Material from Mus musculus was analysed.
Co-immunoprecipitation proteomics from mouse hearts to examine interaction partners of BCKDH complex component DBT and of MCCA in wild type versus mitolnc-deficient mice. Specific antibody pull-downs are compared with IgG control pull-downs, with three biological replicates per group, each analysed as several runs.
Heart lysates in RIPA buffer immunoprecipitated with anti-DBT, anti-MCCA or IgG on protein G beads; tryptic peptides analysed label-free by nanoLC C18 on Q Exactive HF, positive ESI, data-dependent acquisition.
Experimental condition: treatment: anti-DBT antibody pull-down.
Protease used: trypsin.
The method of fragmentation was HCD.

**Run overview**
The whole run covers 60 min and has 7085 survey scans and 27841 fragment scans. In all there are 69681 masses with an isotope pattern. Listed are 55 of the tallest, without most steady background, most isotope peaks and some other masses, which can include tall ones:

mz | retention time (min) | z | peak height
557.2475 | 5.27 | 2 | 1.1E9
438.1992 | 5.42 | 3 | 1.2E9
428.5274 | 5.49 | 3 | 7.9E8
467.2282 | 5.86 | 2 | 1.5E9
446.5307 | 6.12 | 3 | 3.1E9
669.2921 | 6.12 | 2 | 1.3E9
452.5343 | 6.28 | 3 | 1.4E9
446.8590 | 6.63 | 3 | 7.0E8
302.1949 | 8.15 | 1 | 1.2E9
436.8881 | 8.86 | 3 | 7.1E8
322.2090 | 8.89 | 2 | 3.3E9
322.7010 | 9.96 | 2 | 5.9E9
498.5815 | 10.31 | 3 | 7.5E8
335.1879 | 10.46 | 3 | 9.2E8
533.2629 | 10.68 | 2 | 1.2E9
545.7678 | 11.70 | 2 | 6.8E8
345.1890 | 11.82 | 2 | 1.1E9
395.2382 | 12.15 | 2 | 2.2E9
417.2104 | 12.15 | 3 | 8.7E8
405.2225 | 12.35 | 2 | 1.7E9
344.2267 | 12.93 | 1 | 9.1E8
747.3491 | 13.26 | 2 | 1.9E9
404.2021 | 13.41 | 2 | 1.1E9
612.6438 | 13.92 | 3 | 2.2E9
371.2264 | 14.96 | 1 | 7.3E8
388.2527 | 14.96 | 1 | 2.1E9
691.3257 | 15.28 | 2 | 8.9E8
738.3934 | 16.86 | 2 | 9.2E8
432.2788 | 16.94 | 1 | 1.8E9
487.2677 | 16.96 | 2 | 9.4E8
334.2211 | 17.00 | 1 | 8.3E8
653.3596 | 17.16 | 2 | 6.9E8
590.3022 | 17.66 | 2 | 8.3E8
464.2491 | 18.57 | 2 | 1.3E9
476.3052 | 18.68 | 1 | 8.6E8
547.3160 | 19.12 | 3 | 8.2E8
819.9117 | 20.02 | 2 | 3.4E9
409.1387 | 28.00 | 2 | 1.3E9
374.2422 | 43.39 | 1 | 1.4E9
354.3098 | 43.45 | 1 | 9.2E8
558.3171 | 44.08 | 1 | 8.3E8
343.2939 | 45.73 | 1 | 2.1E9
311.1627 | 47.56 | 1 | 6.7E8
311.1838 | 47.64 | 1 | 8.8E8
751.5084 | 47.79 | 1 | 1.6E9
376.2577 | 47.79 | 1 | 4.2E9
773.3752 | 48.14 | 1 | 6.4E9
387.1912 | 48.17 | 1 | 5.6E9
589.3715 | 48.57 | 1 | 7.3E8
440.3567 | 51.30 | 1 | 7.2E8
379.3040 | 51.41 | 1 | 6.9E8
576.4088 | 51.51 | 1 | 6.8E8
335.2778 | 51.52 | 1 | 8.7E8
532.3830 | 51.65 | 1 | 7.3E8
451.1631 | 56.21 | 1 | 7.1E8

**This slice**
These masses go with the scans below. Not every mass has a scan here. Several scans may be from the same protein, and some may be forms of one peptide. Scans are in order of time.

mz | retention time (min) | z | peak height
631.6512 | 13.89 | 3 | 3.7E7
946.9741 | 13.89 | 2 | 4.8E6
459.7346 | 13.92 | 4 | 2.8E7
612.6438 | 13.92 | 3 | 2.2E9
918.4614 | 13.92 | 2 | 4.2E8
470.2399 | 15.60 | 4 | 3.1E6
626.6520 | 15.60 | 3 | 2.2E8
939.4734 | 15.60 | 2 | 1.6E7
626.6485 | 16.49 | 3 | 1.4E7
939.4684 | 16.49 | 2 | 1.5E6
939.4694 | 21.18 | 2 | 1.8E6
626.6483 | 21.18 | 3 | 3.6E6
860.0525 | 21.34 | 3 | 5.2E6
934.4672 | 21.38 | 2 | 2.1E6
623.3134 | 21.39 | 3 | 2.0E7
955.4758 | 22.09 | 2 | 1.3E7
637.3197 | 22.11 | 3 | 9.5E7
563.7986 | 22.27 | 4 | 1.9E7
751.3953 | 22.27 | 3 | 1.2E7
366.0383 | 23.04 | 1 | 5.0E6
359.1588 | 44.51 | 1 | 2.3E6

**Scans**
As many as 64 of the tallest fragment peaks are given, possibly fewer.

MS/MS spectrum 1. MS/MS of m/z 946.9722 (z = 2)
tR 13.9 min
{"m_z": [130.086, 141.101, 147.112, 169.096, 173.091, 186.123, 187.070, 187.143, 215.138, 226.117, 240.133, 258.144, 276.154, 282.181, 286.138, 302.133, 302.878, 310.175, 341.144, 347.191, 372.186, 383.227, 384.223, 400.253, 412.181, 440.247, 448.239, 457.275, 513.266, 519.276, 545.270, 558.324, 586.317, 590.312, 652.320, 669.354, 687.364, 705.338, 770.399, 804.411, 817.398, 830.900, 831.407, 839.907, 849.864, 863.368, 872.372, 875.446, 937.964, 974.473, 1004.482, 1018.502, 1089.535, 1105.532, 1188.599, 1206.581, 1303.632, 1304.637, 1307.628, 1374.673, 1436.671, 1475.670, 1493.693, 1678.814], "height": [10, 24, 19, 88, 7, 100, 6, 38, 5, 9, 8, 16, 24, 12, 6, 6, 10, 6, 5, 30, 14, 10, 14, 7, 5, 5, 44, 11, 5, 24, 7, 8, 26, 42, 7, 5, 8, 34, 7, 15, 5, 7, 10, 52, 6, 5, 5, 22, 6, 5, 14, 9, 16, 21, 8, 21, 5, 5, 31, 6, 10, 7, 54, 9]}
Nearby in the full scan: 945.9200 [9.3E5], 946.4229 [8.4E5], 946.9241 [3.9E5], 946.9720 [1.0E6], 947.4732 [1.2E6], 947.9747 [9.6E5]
Candidate: TLK[+57.0215]GETTTEAVDAATAEK, probability 0.90
Assignments: 130.086 is y1-NH3, 147.112 is y1, 173.091 is int. AT, 187.070 is int. GE, 187.143 is a2, 215.138 is b2, 258.144 is y2-H2O, 276.154 is y2, 286.138 is int. AVD, 302.133 is int. TEA, 347.191 is y3, 372.186 is int. K[+57.0215]GE, 383.227 is b3-NH3, 400.253 is b3, 440.247 is b4-NH3, 448.239 is y4, 457.275 is b4, 519.276 is y5, 545.270 is b10²⁺, 558.324 is a5, 586.317 is b5, 590.312 is y6, 652.320 is b12²⁺, 669.354 is b6-H2O, 687.364 is b6, 705.338 is y7, 770.399 is b7-H2O, 804.411 is y8, 830.900 is y16-H2O²⁺, 831.407 is y16-H2O²⁺ iso1, 839.907 is y16²⁺, 875.446 is y9, 937.964 is prec-H2O²⁺, 1004.482 is y10, 1018.502 is b9, 1089.535 is b10, 1105.532 is y11, 1188.599 is b11, 1206.581 is y12, 1303.632 is b12, 1304.637 is b12 iso1, 1307.628 is y13, 1374.673 is b13, 1436.671 is y14, 1475.670 is y15-H2O, 1493.693 is y15, 1678.814 is y16

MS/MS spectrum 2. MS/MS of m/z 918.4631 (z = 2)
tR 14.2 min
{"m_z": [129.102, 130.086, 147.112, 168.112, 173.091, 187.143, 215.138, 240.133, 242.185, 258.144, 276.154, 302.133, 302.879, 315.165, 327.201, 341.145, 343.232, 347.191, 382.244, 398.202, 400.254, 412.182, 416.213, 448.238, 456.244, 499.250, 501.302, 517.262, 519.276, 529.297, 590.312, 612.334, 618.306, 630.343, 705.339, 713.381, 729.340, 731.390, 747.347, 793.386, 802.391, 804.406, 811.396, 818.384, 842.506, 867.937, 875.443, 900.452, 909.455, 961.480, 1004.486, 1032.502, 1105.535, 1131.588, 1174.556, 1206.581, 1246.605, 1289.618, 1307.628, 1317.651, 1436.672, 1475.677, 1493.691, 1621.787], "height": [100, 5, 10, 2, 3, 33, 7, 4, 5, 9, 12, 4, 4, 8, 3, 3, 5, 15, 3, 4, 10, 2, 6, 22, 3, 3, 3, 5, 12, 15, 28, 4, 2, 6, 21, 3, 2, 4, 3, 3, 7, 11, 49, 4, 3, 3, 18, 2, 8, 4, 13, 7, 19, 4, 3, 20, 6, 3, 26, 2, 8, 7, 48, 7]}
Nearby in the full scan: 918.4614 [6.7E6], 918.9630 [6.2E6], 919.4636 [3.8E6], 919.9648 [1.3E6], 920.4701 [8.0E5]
Against scan 1, the neutral mass is about 57.02 Da lighter. Shared peaks include that scan's y8, y9, y10, y11, y12, y13, y14 and y15. Moved by the same mass: scan 1's b3 to 343.232, b4 to 400.254, b5 to 529.297, b6 to 630.343, b9 to 961.480.
Candidate: TLKGETTTEAVDAATAEK, probability 0.99
Assignments: 129.102 is y1-H2O, 130.086 is y1-NH3, 147.112 is y1, 173.091 is int. AT, 187.143 is a2, 215.138 is b2, 242.185 is int. LK, 258.144 is y2-H2O, 276.154 is y2, 302.133 is int. TEA, 315.165 is int. KGE, 343.232 is b3, 347.191 is y3, 382.244 is b4-H2O, 400.254 is b4, 416.213 is int. KGET, 448.238 is y4, 501.302 is a5, 519.276 is y5, 529.297 is b5, 590.312 is y6, 612.334 is b6-H2O, 630.343 is b6, 705.339 is y7, 713.381 is b7-H2O, 731.390 is b7, 747.347 is y15²⁺, 802.391 is y16-H2O²⁺, 804.406 is y8, 811.396 is y16²⁺, 867.937 is y17²⁺, 875.443 is y9, 909.455 is prec-H2O²⁺, 961.480 is b9, 1004.486 is y10, 1105.535 is y11, 1131.588 is b11, 1206.581 is y12, 1246.605 is b12, 1289.618 is y13-H2O, 1307.628 is y13, 1317.651 is b13, 1436.672 is y14, 1475.677 is y15-H2O, 1493.691 is y15, 1621.787 is y16

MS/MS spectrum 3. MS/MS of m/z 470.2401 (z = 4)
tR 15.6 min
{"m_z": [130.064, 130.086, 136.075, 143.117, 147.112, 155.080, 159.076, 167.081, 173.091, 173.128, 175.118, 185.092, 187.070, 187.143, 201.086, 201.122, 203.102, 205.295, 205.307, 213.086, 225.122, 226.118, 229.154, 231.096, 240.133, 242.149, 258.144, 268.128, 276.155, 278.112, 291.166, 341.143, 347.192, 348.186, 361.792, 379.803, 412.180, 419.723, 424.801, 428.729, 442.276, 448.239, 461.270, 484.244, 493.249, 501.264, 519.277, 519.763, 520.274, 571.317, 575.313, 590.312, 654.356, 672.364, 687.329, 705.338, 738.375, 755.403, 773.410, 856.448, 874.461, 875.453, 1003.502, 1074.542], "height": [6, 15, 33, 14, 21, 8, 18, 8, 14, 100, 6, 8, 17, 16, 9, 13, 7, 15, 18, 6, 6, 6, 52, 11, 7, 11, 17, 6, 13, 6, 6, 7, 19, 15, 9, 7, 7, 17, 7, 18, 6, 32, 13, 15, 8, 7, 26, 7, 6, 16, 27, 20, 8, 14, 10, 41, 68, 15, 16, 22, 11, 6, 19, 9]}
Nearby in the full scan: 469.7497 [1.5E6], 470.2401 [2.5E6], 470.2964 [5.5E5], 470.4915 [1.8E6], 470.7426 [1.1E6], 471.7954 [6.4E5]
Against scan 1, this peptide measures about 15.00 Da lighter. Shared peaks include scan 1's y1, y2, y3, y4, y5, y6, y7 and y9. Shifted by that mass: scan 1's b5 to 571.317, b6 to 672.364, b9 to 1003.502, b10 to 1074.542.
Candidate: [+42.0106]-TLKGETTTEAVDAATAEK, probability 0.90
Assignments: 130.086 is y1-NH3, 147.112 is y1, 155.080 is int. AT-H2O, 159.076 is int. GE-CO, 173.091 is int. AT, 185.092 is int. TT-H2O, 187.070 is int. GE, 201.086 is int. EA, 203.102 is int. TT, 213.086 is int. ET-H2O, 229.154 is a2, 231.096 is int. ET, 258.144 is y2-H2O, 276.155 is y2, 347.192 is y3, 428.729 is b8-H2O²⁺, 448.239 is y4, 493.249 is b9-H2O²⁺, 501.264 is y5-H2O, 519.277 is y5, 571.317 is b5, 590.312 is y6, 654.356 is b6-H2O, 672.364 is b6, 687.329 is y7-H2O, 705.338 is y7, 755.403 is b7-H2O, 773.410 is b7, 856.448 is b8-H2O, 874.461 is b8, 875.453 is y9, 1003.502 is b9, 1074.542 is b10
Apparently also in the isolation window: SLYNLGGSK (2+), giving 201.122 is b2, 291.166 is y3, 348.186 is y4, 461.270 is y5, 575.313 is y6, 738.375 is y7

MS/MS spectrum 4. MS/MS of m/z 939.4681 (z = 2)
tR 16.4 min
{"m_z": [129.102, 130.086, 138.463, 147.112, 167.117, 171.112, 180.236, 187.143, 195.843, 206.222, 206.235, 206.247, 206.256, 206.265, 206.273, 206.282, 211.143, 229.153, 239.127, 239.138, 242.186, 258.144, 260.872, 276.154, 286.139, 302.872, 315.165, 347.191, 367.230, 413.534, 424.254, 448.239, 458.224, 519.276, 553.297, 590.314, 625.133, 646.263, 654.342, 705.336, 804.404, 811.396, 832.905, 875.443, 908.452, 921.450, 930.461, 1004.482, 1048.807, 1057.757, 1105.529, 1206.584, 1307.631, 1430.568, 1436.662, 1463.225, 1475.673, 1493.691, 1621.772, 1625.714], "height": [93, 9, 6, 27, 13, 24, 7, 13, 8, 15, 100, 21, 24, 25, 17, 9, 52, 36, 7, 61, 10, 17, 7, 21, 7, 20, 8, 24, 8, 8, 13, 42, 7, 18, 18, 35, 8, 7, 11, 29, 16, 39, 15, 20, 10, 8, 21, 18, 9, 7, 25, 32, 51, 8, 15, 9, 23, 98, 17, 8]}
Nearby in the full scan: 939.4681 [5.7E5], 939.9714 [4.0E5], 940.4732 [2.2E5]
The same neutral mass as scan 3, in a different charge state. The peaks in common include scan 3's y1, y2, y3, y4, y5, y6, y7 and y9.
Candidate: [+42.0106]-TLKGETTTEAVDAATAEK, probability 0.98
Assignments: 129.102 is y1-H2O, 130.086 is y1-NH3, 147.112 is y1, 171.112 is int. AV, 229.153 is a2, 239.138 is b2-H2O, 242.186 is int. LK, 258.144 is y2-H2O, 276.154 is y2, 286.139 is int. AVD, 315.165 is int. KGE, 347.191 is y3, 367.230 is b3-H2O, 424.254 is b4-H2O, 448.239 is y4, 519.276 is y5, 553.297 is b5-H2O, 590.314 is y6, 654.342 is b6-H2O, 705.336 is y7, 804.404 is y8, 811.396 is y16²⁺, 875.443 is y9, 930.461 is prec-H2O²⁺, 1004.482 is y10, 1105.529 is y11, 1206.584 is y12, 1307.631 is y13, 1436.662 is y14, 1475.673 is y15-H2O, 1493.691 is y15, 1621.772 is y16

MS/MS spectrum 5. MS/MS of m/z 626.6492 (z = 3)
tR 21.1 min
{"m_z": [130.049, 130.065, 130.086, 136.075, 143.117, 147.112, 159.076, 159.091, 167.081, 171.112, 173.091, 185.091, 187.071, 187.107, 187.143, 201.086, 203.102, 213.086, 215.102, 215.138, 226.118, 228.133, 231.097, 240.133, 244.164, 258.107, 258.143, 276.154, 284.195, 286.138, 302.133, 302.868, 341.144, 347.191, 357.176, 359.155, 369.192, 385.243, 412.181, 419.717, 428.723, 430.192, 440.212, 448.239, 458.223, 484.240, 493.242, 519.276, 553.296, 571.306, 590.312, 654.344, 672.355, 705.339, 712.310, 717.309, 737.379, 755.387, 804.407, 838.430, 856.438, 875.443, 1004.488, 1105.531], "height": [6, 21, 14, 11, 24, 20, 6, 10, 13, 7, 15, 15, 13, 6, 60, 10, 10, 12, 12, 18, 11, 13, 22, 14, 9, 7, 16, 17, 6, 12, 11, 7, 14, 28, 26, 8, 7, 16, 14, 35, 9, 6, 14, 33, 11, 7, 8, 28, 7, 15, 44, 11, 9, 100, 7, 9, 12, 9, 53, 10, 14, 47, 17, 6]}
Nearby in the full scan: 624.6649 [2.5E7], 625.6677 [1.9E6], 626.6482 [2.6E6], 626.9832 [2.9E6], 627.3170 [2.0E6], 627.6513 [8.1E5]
Same neutral mass as scan 4, at another charge, but 5 min later. A modification may sit on another residue here, which would move the fragments between the two sites. The peaks in common include that scan's y4, y5, y6, y7, y8, y9, y10 and y11.
Candidate: TLK[+42.0106]GETTTEAVDAATAEK, probability 0.95
Assignments: 130.086 is y1-NH3, 143.117 is imm K(ac), 147.112 is y1, 159.076 is int. GE-CO, 171.112 is int. AV, 173.091 is int. AT, 185.091 is int. TT-H2O, 187.071 is int. GE, 187.107 is int. VD-CO, 187.143 is a2, 201.086 is int. EA, 203.102 is int. TT, 213.086 is int. ET-H2O, 215.102 is int. VD, 215.138 is b2, 228.133 is int. K[+42.0106]G, 231.097 is int. ET, 258.107 is int. DAA, 258.143 is y2-H2O, 276.154 is y2, 284.195 is int. LK[+42.0106], 286.138 is int. AVD, 302.133 is int. TEA, 347.191 is y3, 357.176 is int. K[+42.0106]GE, 359.155 is int. DAAT, 385.243 is b3, 428.723 is b8-H2O²⁺, 448.239 is y4, 458.223 is int. K[+42.0106]GET, 493.242 is b9-H2O²⁺, 519.276 is y5, 553.296 is b5-H2O, 571.306 is b5, 590.312 is y6, 654.344 is b6-H2O, 672.355 is b6, 705.339 is y7, 755.387 is b7-H2O, 804.407 is y8, 856.438 is b8-H2O, 875.443 is y9, 1004.488 is y10, 1105.531 is y11

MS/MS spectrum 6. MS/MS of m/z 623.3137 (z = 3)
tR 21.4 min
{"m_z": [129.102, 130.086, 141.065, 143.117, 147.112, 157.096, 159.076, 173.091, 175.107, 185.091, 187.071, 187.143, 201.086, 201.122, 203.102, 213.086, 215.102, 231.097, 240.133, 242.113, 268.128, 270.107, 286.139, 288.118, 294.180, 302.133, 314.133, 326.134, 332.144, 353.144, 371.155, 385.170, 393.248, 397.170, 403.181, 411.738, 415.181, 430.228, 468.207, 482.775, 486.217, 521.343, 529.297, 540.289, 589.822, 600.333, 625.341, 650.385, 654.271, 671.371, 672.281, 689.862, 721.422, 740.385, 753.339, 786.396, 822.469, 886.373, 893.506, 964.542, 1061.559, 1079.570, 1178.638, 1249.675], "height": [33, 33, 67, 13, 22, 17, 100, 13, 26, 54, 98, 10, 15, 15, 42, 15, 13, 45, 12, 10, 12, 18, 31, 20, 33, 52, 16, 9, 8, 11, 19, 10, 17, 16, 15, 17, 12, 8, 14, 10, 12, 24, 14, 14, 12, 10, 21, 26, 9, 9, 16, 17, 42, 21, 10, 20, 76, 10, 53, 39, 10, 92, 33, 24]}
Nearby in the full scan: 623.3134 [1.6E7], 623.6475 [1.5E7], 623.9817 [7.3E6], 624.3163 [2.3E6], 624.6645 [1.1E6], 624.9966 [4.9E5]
Candidate: GETTTEAVDAATAEKVFK, probability 0.99
Assignments: 129.102 is y1-H2O, 130.086 is y1-NH3, 147.112 is y1, 159.076 is a2, 173.091 is int. AT, 175.107 is int. TT-CO, 185.091 is int. TT-H2O, 187.071 is b2, 201.086 is int. EA, 203.102 is int. TT, 213.086 is int. ET-H2O, 215.102 is int. VD, 231.097 is int. ET, 270.107 is b3-H2O, 286.139 is int. AVD, 288.118 is b3, 294.180 is y2, 302.133 is int. TEA, 314.133 is int. ETT-H2O, 332.144 is int. ETT, 371.155 is b4-H2O, 393.248 is y3, 403.181 is int. TTEA, 411.738 is y7²⁺, 415.181 is int. EAVD, 430.228 is int. TAEK, 482.775 is y9²⁺, 521.343 is y4, 540.289 is y10²⁺, 589.822 is y11²⁺, 625.341 is y12²⁺, 650.385 is y5, 672.281 is b7-H2O, 689.862 is y13²⁺, 721.422 is y6, 740.385 is y14²⁺, 822.469 is y7, 886.373 is b9-H2O, 893.506 is y8, 964.542 is y9, 1061.559 is y10-H2O, 1079.570 is y10, 1178.638 is y11, 1249.675 is y12

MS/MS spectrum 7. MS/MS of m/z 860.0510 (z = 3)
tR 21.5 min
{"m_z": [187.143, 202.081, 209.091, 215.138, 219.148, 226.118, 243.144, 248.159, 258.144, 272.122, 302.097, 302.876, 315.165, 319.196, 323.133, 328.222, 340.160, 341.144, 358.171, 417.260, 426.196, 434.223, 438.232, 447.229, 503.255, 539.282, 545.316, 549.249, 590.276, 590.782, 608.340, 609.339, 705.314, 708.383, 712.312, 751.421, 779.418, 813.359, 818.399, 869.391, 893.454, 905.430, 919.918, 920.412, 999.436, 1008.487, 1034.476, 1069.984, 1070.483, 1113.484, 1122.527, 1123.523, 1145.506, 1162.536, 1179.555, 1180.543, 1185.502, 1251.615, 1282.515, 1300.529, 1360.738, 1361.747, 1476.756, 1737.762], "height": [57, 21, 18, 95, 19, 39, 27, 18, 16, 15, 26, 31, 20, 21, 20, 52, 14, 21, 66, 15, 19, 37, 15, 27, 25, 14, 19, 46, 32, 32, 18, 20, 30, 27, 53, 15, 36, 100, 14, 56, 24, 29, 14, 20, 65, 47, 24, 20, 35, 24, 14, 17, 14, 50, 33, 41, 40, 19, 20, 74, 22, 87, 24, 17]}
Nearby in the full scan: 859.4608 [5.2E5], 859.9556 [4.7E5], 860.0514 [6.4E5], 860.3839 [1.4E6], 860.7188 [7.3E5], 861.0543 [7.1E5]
Candidate: [+42.0106]-VFKQYANDNGVDGEWTYDDATK, probability 0.95; or VFK[+42.0106]QYANDNGVDGEWTYDDATK, probability 0.05
Assignments under the best match: 248.159 is y2, 272.122 is int. GVD, 302.097 is int. DGE, 319.196 is y3, 434.223 is y4, 438.232 is b7-H2O²⁺, 447.229 is b7²⁺, 545.316 is b4, 549.249 is y5, 590.276 is b10²⁺, 590.782 is b10²⁺ iso1, 708.383 is b5, 712.312 is y6, 779.418 is b6, 813.359 is y7, 893.454 is b7, 999.436 is y8, 1008.487 is b8, 1122.527 is b9, 1123.523 is b9 iso1, 1145.506 is y20²⁺, 1162.536 is b10-NH3, 1179.555 is b10, 1185.502 is y10, 1282.515 is y11-H2O, 1300.529 is y11

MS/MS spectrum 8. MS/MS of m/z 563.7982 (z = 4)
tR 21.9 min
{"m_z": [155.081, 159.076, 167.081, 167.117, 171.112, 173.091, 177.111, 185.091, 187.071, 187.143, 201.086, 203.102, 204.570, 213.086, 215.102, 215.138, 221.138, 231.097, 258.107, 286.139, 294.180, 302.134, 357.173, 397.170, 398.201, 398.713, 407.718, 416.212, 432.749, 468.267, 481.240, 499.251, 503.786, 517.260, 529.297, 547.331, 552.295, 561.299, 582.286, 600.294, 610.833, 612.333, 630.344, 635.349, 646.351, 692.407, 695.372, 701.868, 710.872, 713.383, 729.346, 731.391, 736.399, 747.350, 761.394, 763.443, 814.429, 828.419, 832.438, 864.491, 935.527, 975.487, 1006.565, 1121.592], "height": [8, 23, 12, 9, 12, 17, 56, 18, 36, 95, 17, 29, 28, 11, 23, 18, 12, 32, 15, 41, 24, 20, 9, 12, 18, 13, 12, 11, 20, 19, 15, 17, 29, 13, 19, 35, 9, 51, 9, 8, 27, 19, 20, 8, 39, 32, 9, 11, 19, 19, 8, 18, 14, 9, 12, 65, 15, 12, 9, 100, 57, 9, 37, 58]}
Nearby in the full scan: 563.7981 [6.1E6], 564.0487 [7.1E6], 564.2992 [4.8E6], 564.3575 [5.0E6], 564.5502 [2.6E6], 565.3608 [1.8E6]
Compared with scan 2, the neutral mass is about 416.25 Da heavier. Shared peaks include that scan's b2, b5, b6 and b7. Moved by the same mass: scan 2's y2 to 692.407 (y5 here), y3 to 763.443 (y6 here), y4 to 864.491 (y7 here), y5 to 935.527 (y8 here), y6 to 1006.565 (y9 here).
Candidate: TLKGETTTEAVDAATAEK[+42.0106]VFK, probability 0.99
Assignments: 155.081 is int. AT-H2O, 159.076 is int. GE-CO, 171.112 is int. AV, 173.091 is int. AT, 185.091 is int. TT-H2O, 187.071 is int. GE, 187.143 is a2, 201.086 is int. EA, 203.102 is int. TT, 213.086 is int. ET-H2O, 215.102 is int. VD, 215.138 is b2, 231.097 is int. ET, 258.107 is int. DAA, 294.180 is y2, 302.134 is int. TEA, 407.718 is b8-H2O²⁺, 432.749 is y7²⁺, 468.267 is y8²⁺, 481.240 is b9²⁺, 503.786 is y9²⁺, 529.297 is b5, 552.295 is y10-H2O²⁺, 561.299 is y10²⁺, 610.833 is y11²⁺, 612.333 is b6-H2O, 630.344 is b6, 646.351 is y12²⁺, 692.407 is y5, 701.868 is y13-H2O²⁺, 710.872 is y13²⁺, 713.383 is b7-H2O, 731.391 is b7, 761.394 is y14²⁺, 763.443 is y6, 814.429 is b8-H2O, 832.438 is b8, 864.491 is y7, 935.527 is y8, 1006.565 is y9, 1121.592 is y10

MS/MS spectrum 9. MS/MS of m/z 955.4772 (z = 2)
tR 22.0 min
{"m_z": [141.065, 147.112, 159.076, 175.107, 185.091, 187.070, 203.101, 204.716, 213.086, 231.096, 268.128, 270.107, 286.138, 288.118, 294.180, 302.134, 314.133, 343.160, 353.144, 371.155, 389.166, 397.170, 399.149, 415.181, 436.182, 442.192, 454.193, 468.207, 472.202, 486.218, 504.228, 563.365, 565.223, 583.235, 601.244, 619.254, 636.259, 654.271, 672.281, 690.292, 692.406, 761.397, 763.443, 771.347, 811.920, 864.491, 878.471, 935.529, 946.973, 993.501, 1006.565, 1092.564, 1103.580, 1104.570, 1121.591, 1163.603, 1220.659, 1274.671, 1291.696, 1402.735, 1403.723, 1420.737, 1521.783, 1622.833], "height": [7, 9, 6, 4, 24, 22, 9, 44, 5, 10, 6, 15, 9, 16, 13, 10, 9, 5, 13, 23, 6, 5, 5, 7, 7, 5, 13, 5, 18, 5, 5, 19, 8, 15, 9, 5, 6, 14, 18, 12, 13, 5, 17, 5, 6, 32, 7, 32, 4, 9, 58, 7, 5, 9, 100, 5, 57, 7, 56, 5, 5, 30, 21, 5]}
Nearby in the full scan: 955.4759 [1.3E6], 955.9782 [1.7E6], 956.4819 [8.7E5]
Relative to scan 6, this peptide measures about 42.02 Da heavier. The peaks in common include that scan's b2, b3, y1 and y2. Shifted by that mass: that scan's y4 to 563.365, y5 to 692.406, y6 to 763.443, y7 to 864.491, y8 to 935.529.
Candidate: GETTTEAVDAATAEK[+42.0106]VFK, probability 0.90
Assignments: 147.112 is y1, 159.076 is a2, 175.107 is int. TT-CO, 185.091 is int. TT-H2O, 187.070 is b2, 203.101 is int. TT, 270.107 is b3-H2O, 286.138 is int. AVD, 288.118 is b3, 294.180 is y2, 302.134 is int. TEA, 371.155 is b4-H2O, 389.166 is b4, 415.181 is int. EAVD, 472.202 is b5-H2O, 563.365 is y4, 601.244 is b6-H2O, 619.254 is b6, 672.281 is b7-H2O, 690.292 is b7, 692.406 is y5, 761.397 is y14²⁺, 763.443 is y6, 771.347 is b8-H2O, 811.920 is y15²⁺, 864.491 is y7, 935.529 is y8, 946.973 is prec-NH3²⁺, 1006.565 is y9, 1103.580 is y10-H2O, 1104.570 is y10-NH3, 1121.591 is y10, 1220.659 is y11, 1274.671 is y12-NH3, 1291.696 is y12, 1402.735 is y13-H2O, 1403.723 is y13-NH3, 1420.737 is y13, 1521.783 is y14, 1622.833 is y15

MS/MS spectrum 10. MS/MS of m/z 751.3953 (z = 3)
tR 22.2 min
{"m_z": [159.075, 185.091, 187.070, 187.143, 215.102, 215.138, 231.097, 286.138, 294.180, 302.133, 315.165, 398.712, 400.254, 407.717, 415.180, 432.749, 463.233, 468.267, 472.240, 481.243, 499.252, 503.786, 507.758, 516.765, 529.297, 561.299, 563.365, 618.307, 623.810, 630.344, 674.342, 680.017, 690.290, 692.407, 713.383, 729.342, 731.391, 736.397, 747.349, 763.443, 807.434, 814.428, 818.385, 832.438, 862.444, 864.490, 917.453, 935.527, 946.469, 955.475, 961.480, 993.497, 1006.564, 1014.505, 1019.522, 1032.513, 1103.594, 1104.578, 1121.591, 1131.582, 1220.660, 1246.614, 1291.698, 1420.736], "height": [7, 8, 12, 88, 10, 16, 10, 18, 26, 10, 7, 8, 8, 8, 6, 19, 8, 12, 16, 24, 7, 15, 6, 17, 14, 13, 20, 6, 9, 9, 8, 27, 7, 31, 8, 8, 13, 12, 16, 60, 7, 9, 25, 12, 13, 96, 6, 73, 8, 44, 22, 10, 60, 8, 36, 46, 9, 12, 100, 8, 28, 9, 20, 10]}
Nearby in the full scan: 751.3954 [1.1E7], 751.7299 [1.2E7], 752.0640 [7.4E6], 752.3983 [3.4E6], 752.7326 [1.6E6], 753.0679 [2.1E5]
Same neutral mass as scan 8, in a different charge state and at about the same time. Shared peaks include that scan's y7, y7²⁺, y8, y8²⁺, y9, y9²⁺, y10 and y10²⁺.
Candidate: TLKGETTTEAVDAATAEK[+42.0106]VFK, probability 0.90
Assignments: 159.075 is int. GE-CO, 187.070 is int. GE, 187.143 is a2, 215.102 is int. VD, 215.138 is b2, 231.097 is int. ET, 286.138 is int. AVD, 294.180 is y2, 302.133 is int. TEA, 315.165 is int. KGE, 400.254 is b4, 407.717 is b8-H2O²⁺, 415.180 is int. EAVD, 432.749 is y7²⁺, 468.267 is y8²⁺, 472.240 is b9-H2O²⁺, 481.243 is b9²⁺, 503.786 is y9²⁺, 507.758 is b10-H2O²⁺, 516.765 is b10²⁺, 529.297 is b5, 561.299 is y10²⁺, 563.365 is y4, 623.810 is b12²⁺, 630.344 is b6, 680.017 is y19³⁺, 692.407 is y5, 713.383 is b7-H2O, 731.391 is b7, 763.443 is y6, 814.428 is b8-H2O, 832.438 is b8, 862.444 is y16²⁺, 864.490 is y7, 935.527 is y8, 946.469 is y18-H2O²⁺, 955.475 is y18²⁺, 961.480 is b9, 1006.564 is y9, 1014.505 is b10-H2O, 1019.522 is y19²⁺, 1032.513 is b10, 1103.594 is y10-H2O, 1104.578 is y10-NH3, 1121.591 is y10, 1131.582 is b11, 1220.660 is y11, 1246.614 is b12, 1291.698 is y12, 1420.736 is y13

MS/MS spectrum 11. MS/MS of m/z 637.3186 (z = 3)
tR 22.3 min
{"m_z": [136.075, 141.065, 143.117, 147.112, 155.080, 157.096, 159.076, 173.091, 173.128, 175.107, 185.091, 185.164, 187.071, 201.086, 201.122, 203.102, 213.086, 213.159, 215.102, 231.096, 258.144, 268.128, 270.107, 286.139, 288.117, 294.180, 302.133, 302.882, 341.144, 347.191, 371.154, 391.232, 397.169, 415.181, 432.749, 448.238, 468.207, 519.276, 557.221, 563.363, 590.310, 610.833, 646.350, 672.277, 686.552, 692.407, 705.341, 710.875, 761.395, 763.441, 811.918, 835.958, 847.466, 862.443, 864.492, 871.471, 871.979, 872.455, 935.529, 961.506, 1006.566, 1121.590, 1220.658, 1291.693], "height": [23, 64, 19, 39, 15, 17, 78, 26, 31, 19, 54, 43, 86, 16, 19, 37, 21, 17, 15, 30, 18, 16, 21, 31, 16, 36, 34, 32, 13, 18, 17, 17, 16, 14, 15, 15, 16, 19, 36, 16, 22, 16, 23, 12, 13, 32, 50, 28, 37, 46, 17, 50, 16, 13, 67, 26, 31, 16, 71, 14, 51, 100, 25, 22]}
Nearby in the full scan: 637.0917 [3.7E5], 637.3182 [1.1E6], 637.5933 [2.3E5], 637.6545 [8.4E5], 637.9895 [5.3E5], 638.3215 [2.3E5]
The same neutral mass as scan 9, at another charge and at about the same time. The peaks in common include scan 9's y7, y8, y9, y10, y11, y12, y14²⁺ and y15²⁺.
Candidate: GETTTEAVDAATAEK[+42.0106]VFK, probability 0.99
Assignments: 143.117 is imm K(ac), 147.112 is y1, 155.080 is int. AT-H2O, 159.076 is a2, 173.091 is int. AT, 175.107 is int. TT-CO, 185.091 is int. TT-H2O, 187.071 is b2, 201.086 is int. EA, 203.102 is int. TT, 215.102 is int. VD, 270.107 is b3-H2O, 286.139 is int. AVD, 288.117 is b3, 294.180 is y2, 371.154 is b4-H2O, 415.181 is int. EAVD, 432.749 is y7²⁺, 563.363 is y4, 610.833 is y11²⁺, 646.350 is y12²⁺, 672.277 is b7-H2O, 692.407 is y5, 710.875 is y13²⁺, 761.395 is y14²⁺, 763.441 is y6, 811.918 is y15²⁺, 847.466 is y7-NH3, 862.443 is y16²⁺, 864.492 is y7, 935.529 is y8, 1006.566 is y9, 1121.590 is y10, 1220.658 is y11, 1291.693 is y12

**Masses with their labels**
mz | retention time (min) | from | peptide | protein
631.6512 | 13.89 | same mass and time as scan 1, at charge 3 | TLK[+57.0215]GETTTEAVDAATAEK | spg of Streptococcus sp., a contaminant
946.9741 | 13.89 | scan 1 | TLK[+57.0215]GETTTEAVDAATAEK | spg of Streptococcus sp., a contaminant
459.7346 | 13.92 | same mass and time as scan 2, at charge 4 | TLKGETTTEAVDAATAEK | spg of Streptococcus sp., a contaminant
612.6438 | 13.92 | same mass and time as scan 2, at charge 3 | TLKGETTTEAVDAATAEK | spg of Streptococcus sp., a contaminant
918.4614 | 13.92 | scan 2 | TLKGETTTEAVDAATAEK | spg of Streptococcus sp., a contaminant
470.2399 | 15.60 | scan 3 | [+42.0106]-TLKGETTTEAVDAATAEK | spg of Streptococcus sp., a contaminant
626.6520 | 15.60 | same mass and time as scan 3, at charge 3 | [+42.0106]-TLKGETTTEAVDAATAEK | spg of Streptococcus sp., a contaminant
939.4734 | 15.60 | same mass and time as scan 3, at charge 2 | [+42.0106]-TLKGETTTEAVDAATAEK | spg of Streptococcus sp., a contaminant
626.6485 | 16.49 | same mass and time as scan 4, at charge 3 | [+42.0106]-TLKGETTTEAVDAATAEK | spg of Streptococcus sp., a contaminant
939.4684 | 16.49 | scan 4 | [+42.0106]-TLKGETTTEAVDAATAEK | spg of Streptococcus sp., a contaminant
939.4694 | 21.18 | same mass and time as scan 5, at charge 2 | TLK[+42.0106]GETTTEAVDAATAEK | spg of Streptococcus sp., a contaminant
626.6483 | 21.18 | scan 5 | TLK[+42.0106]GETTTEAVDAATAEK | spg of Streptococcus sp., a contaminant
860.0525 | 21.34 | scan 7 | [+42.0106]-VFKQYANDNGVDGEWTYDDATK (site uncertain) | spg of Streptococcus sp., a contaminant
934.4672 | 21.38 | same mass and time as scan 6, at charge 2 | GETTTEAVDAATAEKVFK | spg of Streptococcus sp., a contaminant
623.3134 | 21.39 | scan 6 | GETTTEAVDAATAEKVFK | spg of Streptococcus sp., a contaminant
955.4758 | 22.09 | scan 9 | GETTTEAVDAATAEK[+42.0106]VFK | spg of Streptococcus sp., a contaminant
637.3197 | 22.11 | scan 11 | GETTTEAVDAATAEK[+42.0106]VFK | spg of Streptococcus sp., a contaminant
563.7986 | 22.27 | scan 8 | TLKGETTTEAVDAATAEK[+42.0106]VFK | spg of Streptococcus sp., a contaminant
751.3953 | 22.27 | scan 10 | TLKGETTTEAVDAATAEK[+42.0106]VFK | spg of Streptococcus sp., a contaminant
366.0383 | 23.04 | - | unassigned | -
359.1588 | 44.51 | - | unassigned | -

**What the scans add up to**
- Scans 1, 2, 3, 4, 5, 6, 7, 8, 9, 10 and 11: 4 peptides of Immunoglobulin G-binding protein G (spg, P06654, Streptococcus sp.), a common contaminant. These scans cover residues 237-276 of its 448 residues.